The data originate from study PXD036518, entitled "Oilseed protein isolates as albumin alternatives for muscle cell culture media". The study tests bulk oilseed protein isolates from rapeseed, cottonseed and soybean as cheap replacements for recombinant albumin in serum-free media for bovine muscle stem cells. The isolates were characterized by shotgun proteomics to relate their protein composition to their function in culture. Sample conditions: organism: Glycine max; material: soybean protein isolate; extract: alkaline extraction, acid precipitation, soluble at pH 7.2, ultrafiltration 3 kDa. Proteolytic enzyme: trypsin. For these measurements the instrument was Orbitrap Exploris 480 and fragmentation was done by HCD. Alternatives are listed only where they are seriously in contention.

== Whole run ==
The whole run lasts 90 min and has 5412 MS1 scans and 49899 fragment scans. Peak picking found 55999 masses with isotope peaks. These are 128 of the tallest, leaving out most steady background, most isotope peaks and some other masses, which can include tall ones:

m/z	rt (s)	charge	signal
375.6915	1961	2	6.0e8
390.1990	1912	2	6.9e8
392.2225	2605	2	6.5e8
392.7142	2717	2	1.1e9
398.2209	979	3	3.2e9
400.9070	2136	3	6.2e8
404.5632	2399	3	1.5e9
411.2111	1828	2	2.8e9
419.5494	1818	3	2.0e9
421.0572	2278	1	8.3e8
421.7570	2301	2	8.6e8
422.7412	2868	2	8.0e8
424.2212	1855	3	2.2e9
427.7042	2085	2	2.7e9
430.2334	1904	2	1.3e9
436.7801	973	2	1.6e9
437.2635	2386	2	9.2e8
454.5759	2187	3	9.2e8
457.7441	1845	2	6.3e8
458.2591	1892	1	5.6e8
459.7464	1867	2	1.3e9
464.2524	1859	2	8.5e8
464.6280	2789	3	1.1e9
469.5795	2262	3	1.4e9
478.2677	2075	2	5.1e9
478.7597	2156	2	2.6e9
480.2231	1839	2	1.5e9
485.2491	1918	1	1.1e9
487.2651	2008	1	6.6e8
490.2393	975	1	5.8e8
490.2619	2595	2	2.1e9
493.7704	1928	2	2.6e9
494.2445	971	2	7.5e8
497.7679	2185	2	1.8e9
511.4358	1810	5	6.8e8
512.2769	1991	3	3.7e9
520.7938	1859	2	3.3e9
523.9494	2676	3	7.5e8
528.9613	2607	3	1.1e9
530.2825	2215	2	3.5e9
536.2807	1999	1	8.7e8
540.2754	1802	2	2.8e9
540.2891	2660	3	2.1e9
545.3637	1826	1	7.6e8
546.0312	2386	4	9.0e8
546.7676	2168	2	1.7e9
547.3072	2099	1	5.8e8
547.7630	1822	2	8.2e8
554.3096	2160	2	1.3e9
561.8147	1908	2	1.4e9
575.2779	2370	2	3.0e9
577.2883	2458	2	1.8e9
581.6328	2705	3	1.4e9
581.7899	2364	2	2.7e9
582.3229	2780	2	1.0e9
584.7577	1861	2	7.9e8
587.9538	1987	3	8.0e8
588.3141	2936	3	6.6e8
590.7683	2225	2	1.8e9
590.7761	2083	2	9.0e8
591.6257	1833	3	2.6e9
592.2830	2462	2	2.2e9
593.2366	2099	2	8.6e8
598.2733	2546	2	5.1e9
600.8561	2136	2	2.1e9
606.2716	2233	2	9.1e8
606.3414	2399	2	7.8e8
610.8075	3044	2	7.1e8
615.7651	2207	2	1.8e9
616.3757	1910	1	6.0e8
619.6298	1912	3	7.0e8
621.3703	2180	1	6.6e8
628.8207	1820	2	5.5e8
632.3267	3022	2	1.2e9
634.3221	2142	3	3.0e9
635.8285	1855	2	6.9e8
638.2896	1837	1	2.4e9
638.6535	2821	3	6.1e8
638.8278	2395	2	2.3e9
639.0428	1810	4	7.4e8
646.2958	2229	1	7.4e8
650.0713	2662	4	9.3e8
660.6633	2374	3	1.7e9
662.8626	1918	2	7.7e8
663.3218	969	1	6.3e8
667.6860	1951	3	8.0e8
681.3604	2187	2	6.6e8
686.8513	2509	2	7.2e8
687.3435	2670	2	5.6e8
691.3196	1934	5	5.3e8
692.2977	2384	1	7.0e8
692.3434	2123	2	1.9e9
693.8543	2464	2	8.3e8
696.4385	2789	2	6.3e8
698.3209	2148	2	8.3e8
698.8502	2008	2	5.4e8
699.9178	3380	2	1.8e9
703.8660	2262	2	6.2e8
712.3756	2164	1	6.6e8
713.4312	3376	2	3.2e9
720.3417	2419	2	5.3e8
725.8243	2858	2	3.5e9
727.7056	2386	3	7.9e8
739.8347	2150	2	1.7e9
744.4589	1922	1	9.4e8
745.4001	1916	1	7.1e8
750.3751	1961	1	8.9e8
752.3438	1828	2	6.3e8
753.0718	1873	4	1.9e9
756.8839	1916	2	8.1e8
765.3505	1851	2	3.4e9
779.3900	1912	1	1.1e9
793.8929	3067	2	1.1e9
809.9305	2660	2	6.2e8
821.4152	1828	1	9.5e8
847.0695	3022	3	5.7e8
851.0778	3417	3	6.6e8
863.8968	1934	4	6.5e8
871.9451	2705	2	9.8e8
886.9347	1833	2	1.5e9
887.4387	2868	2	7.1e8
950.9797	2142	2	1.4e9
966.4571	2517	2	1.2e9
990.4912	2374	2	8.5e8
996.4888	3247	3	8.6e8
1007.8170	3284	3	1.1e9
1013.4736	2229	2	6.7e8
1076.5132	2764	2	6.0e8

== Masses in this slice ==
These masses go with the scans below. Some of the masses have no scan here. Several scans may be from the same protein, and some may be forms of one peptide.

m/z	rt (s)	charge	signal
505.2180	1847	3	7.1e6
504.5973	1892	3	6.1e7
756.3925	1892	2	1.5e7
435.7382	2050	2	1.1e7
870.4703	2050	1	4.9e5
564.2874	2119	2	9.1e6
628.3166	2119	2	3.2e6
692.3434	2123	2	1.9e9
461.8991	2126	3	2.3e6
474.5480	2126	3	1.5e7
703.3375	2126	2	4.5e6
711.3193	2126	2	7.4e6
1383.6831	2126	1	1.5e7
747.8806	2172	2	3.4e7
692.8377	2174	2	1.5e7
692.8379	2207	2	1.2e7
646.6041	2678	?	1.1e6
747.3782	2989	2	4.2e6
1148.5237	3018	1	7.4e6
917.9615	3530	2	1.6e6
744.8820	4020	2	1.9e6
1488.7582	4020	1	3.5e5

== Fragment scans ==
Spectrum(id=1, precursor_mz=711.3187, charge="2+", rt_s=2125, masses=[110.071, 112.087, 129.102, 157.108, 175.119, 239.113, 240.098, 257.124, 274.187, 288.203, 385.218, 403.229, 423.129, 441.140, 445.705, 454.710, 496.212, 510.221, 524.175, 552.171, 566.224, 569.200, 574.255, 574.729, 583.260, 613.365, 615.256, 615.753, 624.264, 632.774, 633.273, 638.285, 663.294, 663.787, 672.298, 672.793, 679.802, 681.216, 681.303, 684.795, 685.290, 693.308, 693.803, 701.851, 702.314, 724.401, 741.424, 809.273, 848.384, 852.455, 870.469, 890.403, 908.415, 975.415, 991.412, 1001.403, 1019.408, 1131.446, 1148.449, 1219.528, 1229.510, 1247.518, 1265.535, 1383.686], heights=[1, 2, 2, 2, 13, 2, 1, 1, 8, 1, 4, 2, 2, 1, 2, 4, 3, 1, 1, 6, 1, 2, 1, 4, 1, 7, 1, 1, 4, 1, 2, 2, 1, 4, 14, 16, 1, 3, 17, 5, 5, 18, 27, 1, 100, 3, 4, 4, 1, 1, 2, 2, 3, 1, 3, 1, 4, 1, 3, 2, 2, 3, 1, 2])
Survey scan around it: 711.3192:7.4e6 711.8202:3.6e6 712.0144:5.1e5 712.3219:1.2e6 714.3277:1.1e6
Best hit: QQQEEQPLEVR plus a calcium ion in place of two protons (+37.947 Da), site not determined - good, 90%
Source protein: Beta-conglycinin alpha subunit 1 (CG-3, P0DO16) (or a close relative)
Interpreted peaks: 175.119 -> y1, 274.187 -> y2, 403.229 -> y3, 613.365 -> y5, 741.424 -> y6, 870.469 -> y7, 583.260 -> y9++, 257.124 -> b2, 552.171 -> b4, 681.216 -> b5, 809.273 -> b6, 1019.408 -> b8, 1148.449 -> b9, 1247.518 -> b10, 157.108 -> y1-H2O, 385.218 -> y3-H2O, 724.401 -> y6-NH3, 852.455 -> y7-H2O, 510.221 -> y8-H2O++, 574.255 -> y9-H2O++, 638.285 -> y10-H2O++, 239.113 -> b2-H2O, 240.098 -> b2-NH3, 1001.403 -> b8-H2O, 1229.510 -> b10-H2O, 524.175 -> a4, 991.412 -> a8, 1219.528 -> a10, 702.314 -> parent-H2O++, 112.087 -> imm R-NH3

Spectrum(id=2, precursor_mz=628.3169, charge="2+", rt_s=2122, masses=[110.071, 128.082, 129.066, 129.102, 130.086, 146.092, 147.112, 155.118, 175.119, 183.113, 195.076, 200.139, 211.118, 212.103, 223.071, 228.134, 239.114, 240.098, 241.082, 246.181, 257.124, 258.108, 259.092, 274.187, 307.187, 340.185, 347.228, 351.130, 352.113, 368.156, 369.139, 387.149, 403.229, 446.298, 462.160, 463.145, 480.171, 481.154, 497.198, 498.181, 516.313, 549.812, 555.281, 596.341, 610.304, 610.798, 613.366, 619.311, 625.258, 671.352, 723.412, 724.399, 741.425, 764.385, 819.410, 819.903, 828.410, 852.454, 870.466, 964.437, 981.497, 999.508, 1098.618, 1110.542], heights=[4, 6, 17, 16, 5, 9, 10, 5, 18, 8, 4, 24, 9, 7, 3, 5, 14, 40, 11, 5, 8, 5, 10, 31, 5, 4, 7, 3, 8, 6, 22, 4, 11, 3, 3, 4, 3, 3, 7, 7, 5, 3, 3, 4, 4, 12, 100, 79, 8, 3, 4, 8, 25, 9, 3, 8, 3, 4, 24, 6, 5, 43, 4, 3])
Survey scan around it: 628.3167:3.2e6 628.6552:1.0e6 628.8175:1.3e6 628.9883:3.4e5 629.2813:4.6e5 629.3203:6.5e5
Compared with scan 1, the neutral mass is about 166.00 Da lighter. Shared peaks include that scan's b2, y1, y2, y3, y5, y6 and y7.
Best hit: QQEEQPLEVR - firm, 99%
Source protein: Beta-conglycinin alpha subunit 1 (CG-3, P0DO16) (or a close relative)
Interpreted peaks: 175.119 -> y1, 274.187 -> y2, 403.229 -> y3, 516.313 -> y4, 613.366 -> y5, 307.187 -> y5++, 741.425 -> y6, 870.466 -> y7, 999.508 -> y8, 257.124 -> b2, 596.341 -> y5-NH3, 723.412 -> y6-H2O, 724.399 -> y6-NH3, 852.454 -> y7-H2O, 981.497 -> y8-H2O, 1110.542 -> y9-NH3, 555.281 -> y9-H2O++, 239.114 -> b2-H2O, 240.098 -> b2-NH3, 368.156 -> b3-H2O, 369.139 -> b3-NH3, 497.198 -> b4-H2O, 498.181 -> b4-NH3, 625.258 -> b5-H2O, 964.437 -> b8-H2O, 619.311 -> parent-H2O++, 241.082 -> internal EE-H2O, 258.108 -> internal QE, 259.092 -> internal EE, 340.185 -> internal PLE, 387.149 -> internal QEE

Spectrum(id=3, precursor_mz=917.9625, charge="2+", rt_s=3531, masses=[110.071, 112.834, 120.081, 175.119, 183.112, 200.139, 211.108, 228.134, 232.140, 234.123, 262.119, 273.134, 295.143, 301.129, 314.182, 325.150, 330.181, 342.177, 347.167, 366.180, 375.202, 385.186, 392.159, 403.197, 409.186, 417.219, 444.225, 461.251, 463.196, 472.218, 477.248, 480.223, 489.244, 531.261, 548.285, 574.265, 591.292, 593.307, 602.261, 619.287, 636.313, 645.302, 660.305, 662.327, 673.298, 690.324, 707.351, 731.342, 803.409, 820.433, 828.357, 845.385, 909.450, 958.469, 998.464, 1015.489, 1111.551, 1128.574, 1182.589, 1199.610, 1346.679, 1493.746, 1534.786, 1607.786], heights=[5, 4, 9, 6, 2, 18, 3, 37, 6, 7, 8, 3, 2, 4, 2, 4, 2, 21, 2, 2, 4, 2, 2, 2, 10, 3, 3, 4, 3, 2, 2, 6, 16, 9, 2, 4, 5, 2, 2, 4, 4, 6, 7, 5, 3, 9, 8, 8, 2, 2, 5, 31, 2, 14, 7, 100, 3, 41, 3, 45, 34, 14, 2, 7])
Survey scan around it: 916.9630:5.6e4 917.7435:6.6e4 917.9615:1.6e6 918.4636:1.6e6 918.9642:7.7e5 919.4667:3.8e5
Best hit: NLNFFAIGINAENNQR - firm, 99%
Source protein: Beta-conglycinin alpha subunit 1 (CG-3, P0DO16)
Interpreted peaks: 175.119 -> y1, 417.219 -> y3, 531.261 -> y4, 660.305 -> y5, 731.342 -> y6, 845.385 -> y7, 958.469 -> y8, 1015.489 -> y9, 1128.574 -> y10, 1199.610 -> y11, 1346.679 -> y12, 1493.746 -> y13, 1607.786 -> y14, 228.134 -> b2, 342.177 -> b3, 489.244 -> b4, 636.313 -> b5, 707.351 -> b6, 820.433 -> b7, 828.357 -> y7-NH3, 998.464 -> y9-NH3, 1111.551 -> y10-NH3, 1182.589 -> y11-NH3, 211.108 -> b2-NH3, 325.150 -> b3-NH3, 472.218 -> b4-NH3, 619.287 -> b5-NH3, 690.324 -> b6-NH3, 803.409 -> b7-NH3, 200.139 -> a2, 314.182 -> a3, 461.251 -> a4, 909.450 -> parent-NH3++, 234.123 -> internal NF-CO, 262.119 -> internal NF, 295.143 -> internal FF, 366.180 -> internal FFA, 375.202 -> internal LNF, 409.186 -> internal NFF, 480.223 -> internal NFFA, 120.081 -> imm F

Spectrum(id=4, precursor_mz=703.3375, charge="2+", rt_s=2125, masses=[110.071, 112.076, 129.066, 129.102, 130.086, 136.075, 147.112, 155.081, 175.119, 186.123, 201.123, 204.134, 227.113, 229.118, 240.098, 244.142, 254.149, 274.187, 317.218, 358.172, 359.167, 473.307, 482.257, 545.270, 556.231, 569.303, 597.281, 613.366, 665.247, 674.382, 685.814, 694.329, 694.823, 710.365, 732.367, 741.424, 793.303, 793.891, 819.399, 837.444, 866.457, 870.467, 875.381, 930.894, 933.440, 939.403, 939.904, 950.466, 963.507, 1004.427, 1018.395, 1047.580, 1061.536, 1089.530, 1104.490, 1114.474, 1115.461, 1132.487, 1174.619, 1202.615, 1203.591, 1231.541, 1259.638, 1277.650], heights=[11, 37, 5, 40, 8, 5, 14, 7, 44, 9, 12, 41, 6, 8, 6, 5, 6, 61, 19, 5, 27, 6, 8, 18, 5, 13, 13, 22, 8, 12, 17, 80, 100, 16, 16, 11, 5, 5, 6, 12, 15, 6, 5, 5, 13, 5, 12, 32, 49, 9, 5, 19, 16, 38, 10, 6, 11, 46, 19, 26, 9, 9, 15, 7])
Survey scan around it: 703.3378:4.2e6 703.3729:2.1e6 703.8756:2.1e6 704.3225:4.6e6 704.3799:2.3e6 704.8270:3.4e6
Compared with scan 1, this peptide measures about 15.96 Da lighter. Recurring here: scan 1's y1, y2, y5, y6 and y7. Shifted by that mass: scan 1's b5 to 665.247, b6 to 793.303, b9 to 1132.487.
Best hit: QQQEEQPLEVR + a sodium ion in place of a proton (+21.982 Da) (site open) - good, 90%
Source protein: Beta-conglycinin alpha subunit 1 (CG-3, P0DO16) (or a close relative)
Interpreted peaks: 175.119 -> y1, 274.187 -> y2, 613.366 -> y5, 741.424 -> y6, 870.467 -> y7, 665.247 -> b5, 793.303 -> b6, 1132.487 -> b9, 240.098 -> b2-NH3, 1114.474 -> b9-H2O, 1115.461 -> b9-NH3, 1104.490 -> a9, 694.329 -> parent-H2O++, 694.823 -> parent-NH3++

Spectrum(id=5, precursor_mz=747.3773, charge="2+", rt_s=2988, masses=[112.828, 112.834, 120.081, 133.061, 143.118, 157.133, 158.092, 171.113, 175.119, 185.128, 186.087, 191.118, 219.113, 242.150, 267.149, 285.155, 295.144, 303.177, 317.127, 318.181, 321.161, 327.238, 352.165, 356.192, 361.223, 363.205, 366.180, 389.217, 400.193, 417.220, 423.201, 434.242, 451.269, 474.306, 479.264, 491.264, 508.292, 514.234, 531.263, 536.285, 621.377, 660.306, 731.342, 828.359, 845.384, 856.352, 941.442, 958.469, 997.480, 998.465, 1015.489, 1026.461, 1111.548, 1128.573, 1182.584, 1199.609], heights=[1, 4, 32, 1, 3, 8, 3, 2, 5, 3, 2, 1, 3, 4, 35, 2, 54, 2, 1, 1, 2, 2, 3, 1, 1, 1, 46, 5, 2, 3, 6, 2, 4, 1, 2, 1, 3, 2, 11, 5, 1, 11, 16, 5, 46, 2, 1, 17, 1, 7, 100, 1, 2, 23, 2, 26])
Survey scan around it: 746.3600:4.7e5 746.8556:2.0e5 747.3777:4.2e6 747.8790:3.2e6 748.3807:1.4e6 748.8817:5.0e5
Compared with scan 3, this peptide measures about 341.17 Da lighter. Recurring here: scan 3's y4, y5, y6, y7, y8, y9, y10 and y11. Moved by the same mass: scan 3's b5 to 295.144 (b2 here), b6 to 366.180 (b3 here), b7 to 479.264 (b4 here).
Best hit: FFAIGINAENNQR - firm, 99%
Source protein: Beta-conglycinin alpha subunit 1 (CG-3, P0DO16)
Interpreted peaks: 175.119 -> y1, 303.177 -> y2, 417.220 -> y3, 531.263 -> y4, 660.306 -> y5, 731.342 -> y6, 845.384 -> y7, 958.469 -> y8, 1015.489 -> y9, 1128.573 -> y10, 1199.609 -> y11, 295.144 -> b2, 366.180 -> b3, 479.264 -> b4, 536.285 -> b5, 158.092 -> y1-NH3, 400.193 -> y3-NH3, 514.234 -> y4-NH3, 828.359 -> y7-NH3, 941.442 -> y8-NH3, 997.480 -> y9-H2O, 998.465 -> y9-NH3, 1111.548 -> y10-NH3, 1182.584 -> y11-NH3, 267.149 -> a2, 451.269 -> a4, 508.292 -> a5, 143.118 -> internal IG-CO, 157.133 -> internal AI-CO, 171.113 -> internal IG, 185.128 -> internal AI, 186.087 -> internal NA, 191.118 -> internal FA-CO, 219.113 -> internal FA, 242.150 -> internal AIG, 285.155 -> internal GIN, 356.192 -> internal GINA, 389.217 -> internal FAIG, 120.081 -> imm F

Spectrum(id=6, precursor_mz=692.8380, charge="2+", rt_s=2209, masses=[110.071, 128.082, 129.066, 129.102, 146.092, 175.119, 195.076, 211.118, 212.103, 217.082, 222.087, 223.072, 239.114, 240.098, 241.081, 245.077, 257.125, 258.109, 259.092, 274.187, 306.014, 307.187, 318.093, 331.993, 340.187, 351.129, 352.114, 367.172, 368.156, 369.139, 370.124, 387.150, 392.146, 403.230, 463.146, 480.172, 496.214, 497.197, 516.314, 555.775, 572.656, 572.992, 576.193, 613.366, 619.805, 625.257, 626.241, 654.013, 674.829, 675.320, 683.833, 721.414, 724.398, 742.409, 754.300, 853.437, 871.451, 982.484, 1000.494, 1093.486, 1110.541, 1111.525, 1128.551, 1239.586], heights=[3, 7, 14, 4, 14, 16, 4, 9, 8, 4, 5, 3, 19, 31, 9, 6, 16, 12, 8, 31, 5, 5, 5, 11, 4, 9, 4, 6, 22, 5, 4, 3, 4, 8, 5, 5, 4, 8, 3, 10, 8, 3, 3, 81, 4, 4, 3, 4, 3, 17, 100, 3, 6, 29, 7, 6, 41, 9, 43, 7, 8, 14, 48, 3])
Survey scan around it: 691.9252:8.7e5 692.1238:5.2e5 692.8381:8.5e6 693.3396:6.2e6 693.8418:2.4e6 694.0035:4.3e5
Against scan 4, the neutral mass is about 21.00 Da lighter. Shared peaks include scan 4's y1, y2 and y5.
Best hit: QQQEEQ(+0.98)PLEVR - firm, 99%
Source protein: Beta-conglycinin alpha subunit 1 (CG-3, P0DO16) (or a close relative)
Interpreted peaks: 175.119 -> y1, 274.187 -> y2, 403.230 -> y3, 516.314 -> y4, 613.366 -> y5, 307.187 -> y5++, 742.409 -> y6, 871.451 -> y7, 1000.494 -> y8, 1128.551 -> y9, 257.125 -> b2, 724.398 -> y6-H2O, 853.437 -> y7-H2O, 982.484 -> y8-H2O, 1110.541 -> y9-H2O, 1111.525 -> y9-NH3, 555.775 -> y9-H2O++, 1239.586 -> y10-NH3, 619.805 -> y10-H2O++, 239.114 -> b2-H2O, 240.098 -> b2-NH3, 367.172 -> b3-H2O, 368.156 -> b3-NH3, 496.214 -> b4-H2O, 497.197 -> b4-NH3, 625.257 -> b5-H2O, 626.241 -> b5-NH3, 754.300 -> b6-H2O, 1093.486 -> b9-H2O, 683.833 -> parent-H2O++, 241.081 -> internal EE-H2O, 258.109 -> internal QE, 259.092 -> internal EE, 340.187 -> internal Q(+0.98)PL, 369.139 -> internal QEE-H2O, 387.150 -> internal QEE

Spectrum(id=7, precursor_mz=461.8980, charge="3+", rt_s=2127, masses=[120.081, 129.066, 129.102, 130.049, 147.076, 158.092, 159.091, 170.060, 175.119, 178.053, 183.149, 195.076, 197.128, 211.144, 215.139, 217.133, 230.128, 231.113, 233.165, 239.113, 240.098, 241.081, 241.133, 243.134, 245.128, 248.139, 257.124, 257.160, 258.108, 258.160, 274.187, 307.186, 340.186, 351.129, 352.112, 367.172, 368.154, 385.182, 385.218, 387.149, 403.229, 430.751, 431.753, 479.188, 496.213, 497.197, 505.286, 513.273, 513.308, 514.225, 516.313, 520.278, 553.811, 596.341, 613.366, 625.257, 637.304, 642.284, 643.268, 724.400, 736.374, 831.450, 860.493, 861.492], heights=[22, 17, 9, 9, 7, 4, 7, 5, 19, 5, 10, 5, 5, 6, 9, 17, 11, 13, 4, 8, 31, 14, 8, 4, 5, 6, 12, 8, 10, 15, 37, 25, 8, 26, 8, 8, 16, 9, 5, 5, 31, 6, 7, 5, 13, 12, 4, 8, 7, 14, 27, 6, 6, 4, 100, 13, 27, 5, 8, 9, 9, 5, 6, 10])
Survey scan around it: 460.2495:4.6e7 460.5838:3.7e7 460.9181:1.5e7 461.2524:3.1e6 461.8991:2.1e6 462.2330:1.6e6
Compared with scan 6, this peptide measures about 0.99 Da lighter. Shared peaks include that scan's b2, y1, y2, y3, y4, y5 and y5++.
Best hit: QQQEEQPLEVR - firm, 99%
Source protein: Beta-conglycinin alpha subunit 1 (CG-3, P0DO16) (or a close relative)
Interpreted peaks: 175.119 -> y1, 274.187 -> y2, 403.229 -> y3, 516.313 -> y4, 613.366 -> y5, 307.186 -> y5++, 257.124 -> b2, 385.182 -> b3, 514.225 -> b4, 643.268 -> b5, 158.092 -> y1-NH3, 257.160 -> y2-NH3, 385.218 -> y3-H2O, 596.341 -> y5-NH3, 724.400 -> y6-NH3, 239.113 -> b2-H2O, 240.098 -> b2-NH3, 367.172 -> b3-H2O, 368.154 -> b3-NH3, 496.213 -> b4-H2O, 497.197 -> b4-NH3, 625.257 -> b5-H2O, 183.149 -> internal PL-CO, 211.144 -> internal PL, 215.139 -> internal LE-CO, 243.134 -> internal LE, 258.108 -> internal QE, 340.186 -> internal PLE, 387.149 -> internal QEE

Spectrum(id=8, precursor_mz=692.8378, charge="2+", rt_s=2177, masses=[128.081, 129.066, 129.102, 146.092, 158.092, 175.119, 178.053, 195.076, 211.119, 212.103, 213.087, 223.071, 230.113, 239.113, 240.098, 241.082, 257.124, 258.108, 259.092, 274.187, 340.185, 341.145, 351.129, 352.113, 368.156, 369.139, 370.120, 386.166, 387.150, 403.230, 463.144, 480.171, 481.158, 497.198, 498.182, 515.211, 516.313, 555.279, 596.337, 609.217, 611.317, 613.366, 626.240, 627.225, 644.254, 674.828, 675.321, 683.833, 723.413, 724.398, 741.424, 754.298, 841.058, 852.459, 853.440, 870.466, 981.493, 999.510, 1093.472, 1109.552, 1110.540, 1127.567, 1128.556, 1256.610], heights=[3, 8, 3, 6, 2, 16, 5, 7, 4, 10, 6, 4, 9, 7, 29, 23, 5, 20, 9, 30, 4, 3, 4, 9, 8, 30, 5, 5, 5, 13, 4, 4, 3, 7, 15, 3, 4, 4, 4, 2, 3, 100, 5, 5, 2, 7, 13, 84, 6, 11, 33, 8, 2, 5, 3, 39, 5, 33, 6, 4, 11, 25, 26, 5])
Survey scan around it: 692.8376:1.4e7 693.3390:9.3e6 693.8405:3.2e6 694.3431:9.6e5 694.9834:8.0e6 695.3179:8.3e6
Same precursor as scan 6. A modification may sit on another residue here, which would move the fragments between the two sites. Recurring here: that scan's y1, y2, y3, y4 and y5.
Best hit: QQ(+0.98)QEEQPLEVR - good, 85%; QQQ(+0.98)EEQPLEVR - speculative, 10%
Source protein: Beta-conglycinin alpha subunit 1 (CG-3, P0DO16) (or a close relative)
Interpreted peaks for the first candidate: 175.119 -> y1, 274.187 -> y2, 403.230 -> y3, 516.313 -> y4, 613.366 -> y5, 741.424 -> y6, 870.466 -> y7, 999.510 -> y8, 1127.567 -> y9, 1256.610 -> y10, 258.108 -> b2, 386.166 -> b3, 515.211 -> b4, 644.254 -> b5, 158.092 -> y1-NH3, 596.337 -> y5-NH3, 723.413 -> y6-H2O, 724.398 -> y6-NH3, 852.459 -> y7-H2O, 853.440 -> y7-NH3, 981.493 -> y8-H2O, 1109.552 -> y9-H2O, 1110.540 -> y9-NH3, 555.279 -> y9-H2O++, 240.098 -> b2-H2O, 241.082 -> b2-NH3, 368.156 -> b3-H2O, 369.139 -> b3-NH3, 497.198 -> b4-H2O, 498.182 -> b4-NH3, 626.240 -> b5-H2O, 627.225 -> b5-NH3, 754.298 -> b6-H2O, 1093.472 -> b9-H2O, 230.113 -> a2, 683.833 -> parent-H2O++, 259.092 -> internal EE, 340.185 -> internal PLE, 387.150 -> internal Q(+0.98)QE

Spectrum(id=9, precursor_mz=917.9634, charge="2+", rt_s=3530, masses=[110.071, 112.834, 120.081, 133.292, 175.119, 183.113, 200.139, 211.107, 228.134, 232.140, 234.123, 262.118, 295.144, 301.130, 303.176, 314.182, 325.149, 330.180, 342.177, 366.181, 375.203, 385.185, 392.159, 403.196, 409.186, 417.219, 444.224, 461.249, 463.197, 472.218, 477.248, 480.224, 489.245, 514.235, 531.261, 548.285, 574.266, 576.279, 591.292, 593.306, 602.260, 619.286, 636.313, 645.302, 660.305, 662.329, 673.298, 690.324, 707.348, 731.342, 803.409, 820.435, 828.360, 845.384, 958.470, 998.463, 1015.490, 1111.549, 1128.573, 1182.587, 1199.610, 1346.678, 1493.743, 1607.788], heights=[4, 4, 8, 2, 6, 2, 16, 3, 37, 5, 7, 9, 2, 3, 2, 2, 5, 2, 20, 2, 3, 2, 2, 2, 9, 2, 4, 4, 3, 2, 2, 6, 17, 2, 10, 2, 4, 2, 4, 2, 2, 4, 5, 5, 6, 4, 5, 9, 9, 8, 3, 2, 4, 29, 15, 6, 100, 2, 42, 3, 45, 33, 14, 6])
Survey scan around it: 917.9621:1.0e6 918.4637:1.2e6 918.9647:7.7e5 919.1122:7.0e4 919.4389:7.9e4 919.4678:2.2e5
Same precursor as scan 3 and at about the same time. Recurring here: scan 3's y7, y8, y9, y10, y11, y12, y13 and y14.
Best hit: NLNFFAIGINAENNQR - firm, 99%
Source protein: Beta-conglycinin alpha subunit 1 (CG-3, P0DO16)
Interpreted peaks: 175.119 -> y1, 303.176 -> y2, 417.219 -> y3, 531.261 -> y4, 660.305 -> y5, 731.342 -> y6, 845.384 -> y7, 958.470 -> y8, 1015.490 -> y9, 1128.573 -> y10, 1199.610 -> y11, 1346.678 -> y12, 1493.743 -> y13, 1607.788 -> y14, 228.134 -> b2, 342.177 -> b3, 489.245 -> b4, 636.313 -> b5, 707.348 -> b6, 820.435 -> b7, 514.235 -> y4-NH3, 828.360 -> y7-NH3, 998.463 -> y9-NH3, 1111.549 -> y10-NH3, 1182.587 -> y11-NH3, 211.107 -> b2-NH3, 325.149 -> b3-NH3, 472.218 -> b4-NH3, 619.286 -> b5-NH3, 690.324 -> b6-NH3, 803.409 -> b7-NH3, 200.139 -> a2, 314.182 -> a3, 461.249 -> a4, 234.123 -> internal NF-CO, 262.118 -> internal NF, 295.144 -> internal FF, 366.181 -> internal FFA, 375.203 -> internal LNF, 409.186 -> internal NFF, 480.224 -> internal NFFA, 120.081 -> imm F

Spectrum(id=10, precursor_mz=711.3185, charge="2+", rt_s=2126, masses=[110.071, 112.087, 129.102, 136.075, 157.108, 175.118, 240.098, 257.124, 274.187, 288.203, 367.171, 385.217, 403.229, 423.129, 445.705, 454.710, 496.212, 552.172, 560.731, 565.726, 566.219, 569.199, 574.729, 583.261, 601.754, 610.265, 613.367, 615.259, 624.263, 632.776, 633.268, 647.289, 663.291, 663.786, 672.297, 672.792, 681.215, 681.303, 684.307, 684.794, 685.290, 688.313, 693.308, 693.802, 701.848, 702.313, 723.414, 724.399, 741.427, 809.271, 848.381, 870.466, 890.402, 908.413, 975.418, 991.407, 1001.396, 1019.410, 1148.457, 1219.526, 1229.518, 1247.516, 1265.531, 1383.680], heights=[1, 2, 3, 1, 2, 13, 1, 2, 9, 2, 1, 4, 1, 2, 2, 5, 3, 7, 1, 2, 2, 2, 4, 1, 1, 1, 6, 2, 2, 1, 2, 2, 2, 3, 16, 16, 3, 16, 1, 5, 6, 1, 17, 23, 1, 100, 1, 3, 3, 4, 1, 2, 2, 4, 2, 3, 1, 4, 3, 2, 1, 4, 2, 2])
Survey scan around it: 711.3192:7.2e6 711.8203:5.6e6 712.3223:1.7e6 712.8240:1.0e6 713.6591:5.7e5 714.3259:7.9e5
The same precursor as scan 1 and at about the same time. Recurring here: scan 1's b10, y1, y2, y3, y5, y6, y7 and y9++.
Best hit: QQQEEQPLEVR, carrying a calcium ion in place of two protons (+37.947 Da) at an undetermined site - good, 90%
Source protein: Beta-conglycinin alpha subunit 1 (CG-3, P0DO16) (or a close relative)
Interpreted peaks: 175.118 -> y1, 274.187 -> y2, 403.229 -> y3, 613.367 -> y5, 741.427 -> y6, 870.466 -> y7, 583.261 -> y9++, 647.289 -> y10++, 257.124 -> b2, 552.172 -> b4, 681.215 -> b5, 809.271 -> b6, 1019.410 -> b8, 1148.457 -> b9, 1247.516 -> b10, 157.108 -> y1-H2O, 385.217 -> y3-H2O, 723.414 -> y6-H2O, 724.399 -> y6-NH3, 240.098 -> b2-NH3, 367.171 -> b3-H2O, 1001.396 -> b8-H2O, 1229.518 -> b10-H2O, 991.407 -> a8, 1219.526 -> a10, 702.313 -> parent-H2O++, 112.087 -> imm R-NH3

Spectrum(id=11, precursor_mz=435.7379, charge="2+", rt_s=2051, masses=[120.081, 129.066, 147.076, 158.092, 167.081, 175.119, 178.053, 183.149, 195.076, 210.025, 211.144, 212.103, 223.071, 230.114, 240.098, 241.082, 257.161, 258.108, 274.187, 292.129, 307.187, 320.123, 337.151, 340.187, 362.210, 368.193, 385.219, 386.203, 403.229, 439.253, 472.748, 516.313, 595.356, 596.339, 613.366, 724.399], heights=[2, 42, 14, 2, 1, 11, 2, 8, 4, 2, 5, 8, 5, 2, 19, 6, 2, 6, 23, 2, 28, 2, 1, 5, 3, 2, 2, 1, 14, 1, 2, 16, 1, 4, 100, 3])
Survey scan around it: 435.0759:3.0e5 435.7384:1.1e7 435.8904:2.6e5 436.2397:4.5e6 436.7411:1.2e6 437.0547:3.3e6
Relative to scan 2, this peptide measures about 385.16 Da lighter. Shared peaks include scan 2's y1, y2, y3, y4, y5 and y5++.
Best hit: EQPLEVR - firm, 99%
Source protein: Beta-conglycinin alpha subunit 1 (CG-3, P0DO16) (or a close relative)
Interpreted peaks: 175.119 -> y1, 274.187 -> y2, 403.229 -> y3, 516.313 -> y4, 613.366 -> y5, 307.187 -> y5++, 258.108 -> b2, 158.092 -> y1-NH3, 257.161 -> y2-NH3, 385.219 -> y3-H2O, 386.203 -> y3-NH3, 595.356 -> y5-H2O, 596.339 -> y5-NH3, 724.399 -> y6-NH3, 362.210 -> y6-H2O++, 240.098 -> b2-H2O, 241.082 -> b2-NH3, 337.151 -> b3-H2O, 230.114 -> a2, 183.149 -> internal PL-CO, 211.144 -> internal PL, 340.187 -> internal PLE, 439.253 -> internal PLEV

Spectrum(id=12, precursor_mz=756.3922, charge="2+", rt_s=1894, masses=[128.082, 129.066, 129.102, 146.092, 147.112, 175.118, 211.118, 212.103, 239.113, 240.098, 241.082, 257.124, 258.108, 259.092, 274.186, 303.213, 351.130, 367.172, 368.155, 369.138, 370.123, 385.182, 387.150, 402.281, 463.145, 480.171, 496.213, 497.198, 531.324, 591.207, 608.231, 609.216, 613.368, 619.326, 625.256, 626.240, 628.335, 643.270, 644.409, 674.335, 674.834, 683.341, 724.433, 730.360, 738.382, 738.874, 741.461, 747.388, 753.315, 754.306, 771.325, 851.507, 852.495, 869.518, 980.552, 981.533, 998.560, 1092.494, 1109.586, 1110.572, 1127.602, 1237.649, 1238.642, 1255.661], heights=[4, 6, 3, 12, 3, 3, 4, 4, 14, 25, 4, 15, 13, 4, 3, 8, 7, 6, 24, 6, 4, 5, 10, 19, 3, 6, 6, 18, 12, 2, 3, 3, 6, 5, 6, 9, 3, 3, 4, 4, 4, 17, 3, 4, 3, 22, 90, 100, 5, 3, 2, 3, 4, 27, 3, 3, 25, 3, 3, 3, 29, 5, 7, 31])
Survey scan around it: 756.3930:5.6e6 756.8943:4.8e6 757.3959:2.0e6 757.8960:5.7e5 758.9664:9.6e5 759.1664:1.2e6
Against scan 7, the neutral mass is about 128.10 Da heavier. Shared peaks include that scan's b2, b3 and b5. Shifted by that mass: that scan's y1 to 303.213 (y2 here), y2 to 402.281 (y3 here), y3 to 531.324 (y4 here), y4 to 644.409 (y5 here), y5 to 741.461 (y6 here).
Best hit: QQQEEQPLEVRK - firm, 99%
Source protein: Beta-conglycinin alpha subunit 1 (CG-3, P0DO16) (or a close relative)
Interpreted peaks: 147.112 -> y1, 303.213 -> y2, 402.281 -> y3, 531.324 -> y4, 644.409 -> y5, 741.461 -> y6, 869.518 -> y7, 998.560 -> y8, 1127.602 -> y9, 1255.661 -> y10, 628.335 -> y10++, 257.124 -> b2, 385.182 -> b3, 643.270 -> b5, 771.325 -> b6, 683.341 -> b11++, 129.102 -> y1-H2O, 724.433 -> y6-NH3, 851.507 -> y7-H2O, 852.495 -> y7-NH3, 980.552 -> y8-H2O, 981.533 -> y8-NH3, 1109.586 -> y9-H2O, 1110.572 -> y9-NH3, 1237.649 -> y10-H2O, 1238.642 -> y10-NH3, 619.326 -> y10-H2O++, 239.113 -> b2-H2O, 240.098 -> b2-NH3, 367.172 -> b3-H2O, 368.155 -> b3-NH3, 496.213 -> b4-H2O, 497.198 -> b4-NH3, 625.256 -> b5-H2O, 626.240 -> b5-NH3, 753.315 -> b6-H2O, 1092.494 -> b9-H2O, 674.335 -> b11-H2O++, 747.388 -> parent-H2O++, 241.082 -> internal EE-H2O, 258.108 -> internal QE, 259.092 -> internal EE, 369.138 -> internal QEE-H2O, 387.150 -> internal QEE, 674.834 -> b11-H2O++ M+1

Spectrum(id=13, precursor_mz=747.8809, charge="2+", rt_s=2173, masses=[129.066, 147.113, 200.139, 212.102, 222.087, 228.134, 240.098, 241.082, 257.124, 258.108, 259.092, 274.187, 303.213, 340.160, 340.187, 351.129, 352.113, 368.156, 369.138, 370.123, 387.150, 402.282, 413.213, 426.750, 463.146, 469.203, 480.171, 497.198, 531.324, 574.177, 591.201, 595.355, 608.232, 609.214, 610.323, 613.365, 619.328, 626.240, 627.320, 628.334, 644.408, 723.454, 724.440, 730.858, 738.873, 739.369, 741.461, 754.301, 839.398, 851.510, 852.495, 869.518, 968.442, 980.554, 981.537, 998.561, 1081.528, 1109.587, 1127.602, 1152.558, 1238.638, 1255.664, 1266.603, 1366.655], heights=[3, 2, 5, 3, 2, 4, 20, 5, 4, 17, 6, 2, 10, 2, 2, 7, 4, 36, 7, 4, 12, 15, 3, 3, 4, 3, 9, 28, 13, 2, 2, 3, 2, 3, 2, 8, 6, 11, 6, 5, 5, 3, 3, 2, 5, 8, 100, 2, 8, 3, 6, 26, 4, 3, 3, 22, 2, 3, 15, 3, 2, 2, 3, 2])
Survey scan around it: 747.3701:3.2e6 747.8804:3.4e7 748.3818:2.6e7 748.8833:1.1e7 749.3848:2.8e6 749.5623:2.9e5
Compared with scan 12, the neutral mass is about 17.02 Da lighter. The peaks in common include that scan's y4, y5, y6, y7, y8, y9, y10 and y10++. Shifted by that mass: that scan's b2 to 240.098, b3 to 368.156, b5 to 626.240, b6 to 754.301.
Best hit: (-17.03)-QQQEEQPLEVRK - firm, 99%
Source protein: Beta-conglycinin alpha subunit 1 (CG-3, P0DO16) (or a close relative)
Interpreted peaks: 147.113 -> y1, 303.213 -> y2, 402.282 -> y3, 531.324 -> y4, 644.408 -> y5, 741.461 -> y6, 869.518 -> y7, 998.561 -> y8, 1127.602 -> y9, 1255.664 -> y10, 628.334 -> y10++, 240.098 -> b2, 368.156 -> b3, 497.198 -> b4, 626.240 -> b5, 754.301 -> b6, 723.454 -> y6-H2O, 724.440 -> y6-NH3, 851.510 -> y7-H2O, 852.495 -> y7-NH3, 426.750 -> y7-NH3++, 980.554 -> y8-H2O, 981.537 -> y8-NH3, 1109.587 -> y9-H2O, 1238.638 -> y10-NH3, 619.328 -> y10-H2O++, 222.087 -> b2-H2O, 351.129 -> b3-NH3, 480.171 -> b4-NH3, 608.232 -> b5-H2O, 609.214 -> b5-NH3, 212.102 -> a2, 340.160 -> a3, 469.203 -> a4, 738.873 -> parent-H2O++, 739.369 -> parent-NH3++, 241.082 -> internal EE-H2O, 257.124 -> internal QQ, 258.108 -> internal QE, 259.092 -> internal EE, 340.187 -> internal PLE, 369.138 -> internal QEE-H2O, 387.150 -> internal QEE, 595.355 -> internal PLEVR

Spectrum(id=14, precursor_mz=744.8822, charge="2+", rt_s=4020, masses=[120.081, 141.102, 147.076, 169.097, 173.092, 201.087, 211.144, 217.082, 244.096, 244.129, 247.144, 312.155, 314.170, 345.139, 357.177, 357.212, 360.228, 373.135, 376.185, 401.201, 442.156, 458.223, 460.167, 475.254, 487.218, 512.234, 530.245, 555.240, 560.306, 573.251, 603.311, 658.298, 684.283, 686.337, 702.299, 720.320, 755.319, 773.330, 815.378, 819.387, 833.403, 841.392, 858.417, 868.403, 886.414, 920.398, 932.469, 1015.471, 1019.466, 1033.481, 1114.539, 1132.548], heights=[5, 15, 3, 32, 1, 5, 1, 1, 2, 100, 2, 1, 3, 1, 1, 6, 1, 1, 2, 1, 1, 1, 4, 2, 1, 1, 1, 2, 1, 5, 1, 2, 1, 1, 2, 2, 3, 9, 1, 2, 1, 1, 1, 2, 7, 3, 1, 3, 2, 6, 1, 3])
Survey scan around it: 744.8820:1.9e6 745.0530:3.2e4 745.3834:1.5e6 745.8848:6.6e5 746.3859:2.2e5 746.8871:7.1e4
Best hit: AELSEQDIFVIPAG - firm, 99%
Source protein: Beta-conglycinin alpha subunit 1 (CG-3, P0DO16) (or a close relative)
Interpreted peaks: 147.076 -> y2, 244.129 -> y3, 357.212 -> y4, 201.087 -> b2, 314.170 -> b3, 401.201 -> b4, 530.245 -> b5, 658.298 -> b6, 773.330 -> b7, 886.414 -> b8, 1033.481 -> b9, 1132.548 -> b10, 512.234 -> b5-H2O, 755.319 -> b7-H2O, 868.403 -> b8-H2O, 1015.471 -> b9-H2O, 1114.539 -> b10-H2O, 173.092 -> a2, 858.417 -> a8, 141.102 -> internal PA-CO, 169.097 -> internal PA, 211.144 -> internal IP, 217.082 -> internal SE, 247.144 -> internal FV, 345.139 -> internal SEQ, 357.177 -> internal QDI, 360.228 -> internal IFV, 373.135 -> internal EQD, 376.185 -> internal DIF, 458.223 -> internal LSEQ, 460.167 -> internal SEQD, 475.254 -> internal DIFV, 120.081 -> imm F

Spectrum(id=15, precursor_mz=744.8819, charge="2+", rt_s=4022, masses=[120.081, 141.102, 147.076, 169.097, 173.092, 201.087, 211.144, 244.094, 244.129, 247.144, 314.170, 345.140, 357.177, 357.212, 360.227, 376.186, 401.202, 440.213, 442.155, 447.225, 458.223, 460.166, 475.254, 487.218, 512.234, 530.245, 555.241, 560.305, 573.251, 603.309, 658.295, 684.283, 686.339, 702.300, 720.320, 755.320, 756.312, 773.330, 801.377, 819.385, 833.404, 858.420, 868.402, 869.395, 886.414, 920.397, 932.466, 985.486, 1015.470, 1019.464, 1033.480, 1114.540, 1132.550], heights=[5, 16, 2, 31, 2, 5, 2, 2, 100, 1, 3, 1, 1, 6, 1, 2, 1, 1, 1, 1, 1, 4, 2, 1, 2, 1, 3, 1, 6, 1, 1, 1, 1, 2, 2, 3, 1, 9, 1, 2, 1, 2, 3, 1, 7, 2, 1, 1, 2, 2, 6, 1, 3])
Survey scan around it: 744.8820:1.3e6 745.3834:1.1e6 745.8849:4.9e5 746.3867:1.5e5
The same precursor as scan 14 and at about the same time. Recurring here: that scan's b5, b7, b8, b9, b10, y2, y3 and y4.
Best hit: AELSEQDIFVIPAG - firm, 99%
Source protein: Beta-conglycinin alpha subunit 1 (CG-3, P0DO16) (or a close relative)
Interpreted peaks: 147.076 -> y2, 244.129 -> y3, 357.212 -> y4, 201.087 -> b2, 314.170 -> b3, 401.202 -> b4, 530.245 -> b5, 773.330 -> b7, 886.414 -> b8, 1033.480 -> b9, 1132.550 -> b10, 512.234 -> b5-H2O, 755.320 -> b7-H2O, 868.402 -> b8-H2O, 869.395 -> b8-NH3, 1015.470 -> b9-H2O, 1114.540 -> b10-H2O, 173.092 -> a2, 858.420 -> a8, 141.102 -> internal PA-CO, 169.097 -> internal PA, 211.144 -> internal IP, 244.094 -> internal QD, 247.144 -> internal FV, 345.140 -> internal SEQ, 357.177 -> internal QDI, 360.227 -> internal IFV, 376.186 -> internal DIF, 458.223 -> internal LSEQ, 460.166 -> internal SEQD, 475.254 -> internal DIFV, 120.081 -> imm F

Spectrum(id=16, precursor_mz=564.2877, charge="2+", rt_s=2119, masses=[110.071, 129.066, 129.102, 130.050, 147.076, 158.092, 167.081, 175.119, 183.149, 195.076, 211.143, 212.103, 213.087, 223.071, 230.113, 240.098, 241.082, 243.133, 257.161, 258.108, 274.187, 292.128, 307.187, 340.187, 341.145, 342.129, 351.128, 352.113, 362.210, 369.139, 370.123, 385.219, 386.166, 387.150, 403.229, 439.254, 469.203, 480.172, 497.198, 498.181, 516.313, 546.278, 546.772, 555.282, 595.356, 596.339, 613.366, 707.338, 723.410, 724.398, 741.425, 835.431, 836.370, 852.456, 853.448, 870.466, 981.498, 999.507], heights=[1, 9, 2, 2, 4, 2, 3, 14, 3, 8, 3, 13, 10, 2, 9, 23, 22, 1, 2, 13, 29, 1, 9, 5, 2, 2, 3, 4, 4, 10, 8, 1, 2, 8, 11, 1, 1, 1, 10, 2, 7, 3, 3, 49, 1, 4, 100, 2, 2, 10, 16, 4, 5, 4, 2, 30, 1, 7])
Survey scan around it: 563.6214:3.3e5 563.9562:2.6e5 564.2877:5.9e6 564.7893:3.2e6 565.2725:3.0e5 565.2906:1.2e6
Against scan 2, this peptide measures about 128.06 Da lighter. The two peak together, so the shorter may have broken off the longer in the ion source. The peaks in common include scan 2's y2, y3, y4, y5, y5++, y6, y7 and y8.
Best hit: QEEQPLEVR - firm, 99%
Source protein: Beta-conglycinin alpha subunit 1 (CG-3, P0DO16) (or a close relative)
Interpreted peaks: 175.119 -> y1, 274.187 -> y2, 403.229 -> y3, 516.313 -> y4, 613.366 -> y5, 307.187 -> y5++, 741.425 -> y6, 870.466 -> y7, 999.507 -> y8, 258.108 -> b2, 387.150 -> b3, 158.092 -> y1-NH3, 257.161 -> y2-NH3, 385.219 -> y3-H2O, 595.356 -> y5-H2O, 596.339 -> y5-NH3, 723.410 -> y6-H2O, 724.398 -> y6-NH3, 362.210 -> y6-H2O++, 852.456 -> y7-H2O, 981.498 -> y8-H2O, 240.098 -> b2-H2O, 241.082 -> b2-NH3, 369.139 -> b3-H2O, 370.123 -> b3-NH3, 497.198 -> b4-H2O, 498.181 -> b4-NH3, 707.338 -> b6-H2O, 836.370 -> b7-H2O, 230.113 -> a2, 555.282 -> parent-H2O++, 183.149 -> internal PL-CO, 211.143 -> internal PL, 243.133 -> internal LE, 340.187 -> internal PLE, 439.254 -> internal PLEV

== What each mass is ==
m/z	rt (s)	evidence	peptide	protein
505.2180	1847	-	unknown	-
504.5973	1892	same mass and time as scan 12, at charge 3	QQQEEQPLEVRK	CG-3 (or a close relative)
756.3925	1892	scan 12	QQQEEQPLEVRK	CG-3 (or a close relative)
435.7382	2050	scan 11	EQPLEVR	CG-3 (or a close relative)
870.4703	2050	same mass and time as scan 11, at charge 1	EQPLEVR	CG-3 (or a close relative)
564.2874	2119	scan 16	QEEQPLEVR	CG-3 (or a close relative)
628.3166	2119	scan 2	QQEEQPLEVR	CG-3 (or a close relative)
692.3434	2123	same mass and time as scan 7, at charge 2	QQQEEQPLEVR	CG-3 (or a close relative)
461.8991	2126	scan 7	QQQEEQPLEVR	CG-3 (or a close relative)
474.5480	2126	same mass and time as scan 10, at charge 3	QQQEEQPLEVR + a calcium ion in place of two protons (+37.947 Da) (site open)	CG-3 (or a close relative)
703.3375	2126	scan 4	QQQEEQPLEVR with a sodium ion in place of a proton (+21.982 Da) (unlocalised)	CG-3 (or a close relative)
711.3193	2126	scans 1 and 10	QQQEEQPLEVR with a calcium ion in place of two protons (+37.947 Da); the site is not settled	CG-3 (or a close relative)
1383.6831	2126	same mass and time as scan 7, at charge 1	QQQEEQPLEVR	CG-3 (or a close relative)
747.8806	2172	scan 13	(-17.03)-QQQEEQPLEVRK	CG-3 (or a close relative)
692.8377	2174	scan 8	QQ(+0.98)QEEQPLEVR (site uncertain)	CG-3 (or a close relative)
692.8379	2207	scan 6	QQQEEQ(+0.98)PLEVR	CG-3 (or a close relative)
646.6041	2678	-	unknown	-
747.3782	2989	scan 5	FFAIGINAENNQR	CG-3
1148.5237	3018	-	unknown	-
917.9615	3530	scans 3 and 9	NLNFFAIGINAENNQR	CG-3
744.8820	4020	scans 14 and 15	AELSEQDIFVIPAG	CG-3 (or a close relative)
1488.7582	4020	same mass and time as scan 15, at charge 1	AELSEQDIFVIPAG	CG-3 (or a close relative)

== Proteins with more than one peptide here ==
- Scans 1, 2, 3, 4, 5, 6, 7, 8, 9, 10, 11, 12, 13, 14, 15 and 16: 8 peptides of Beta-conglycinin alpha subunit 1 (CG-3, P0DO16). These scans cover residues 484-495, 498-511 and 521-536 of its 605 residues. 6 of the peptides could also come from a close relative.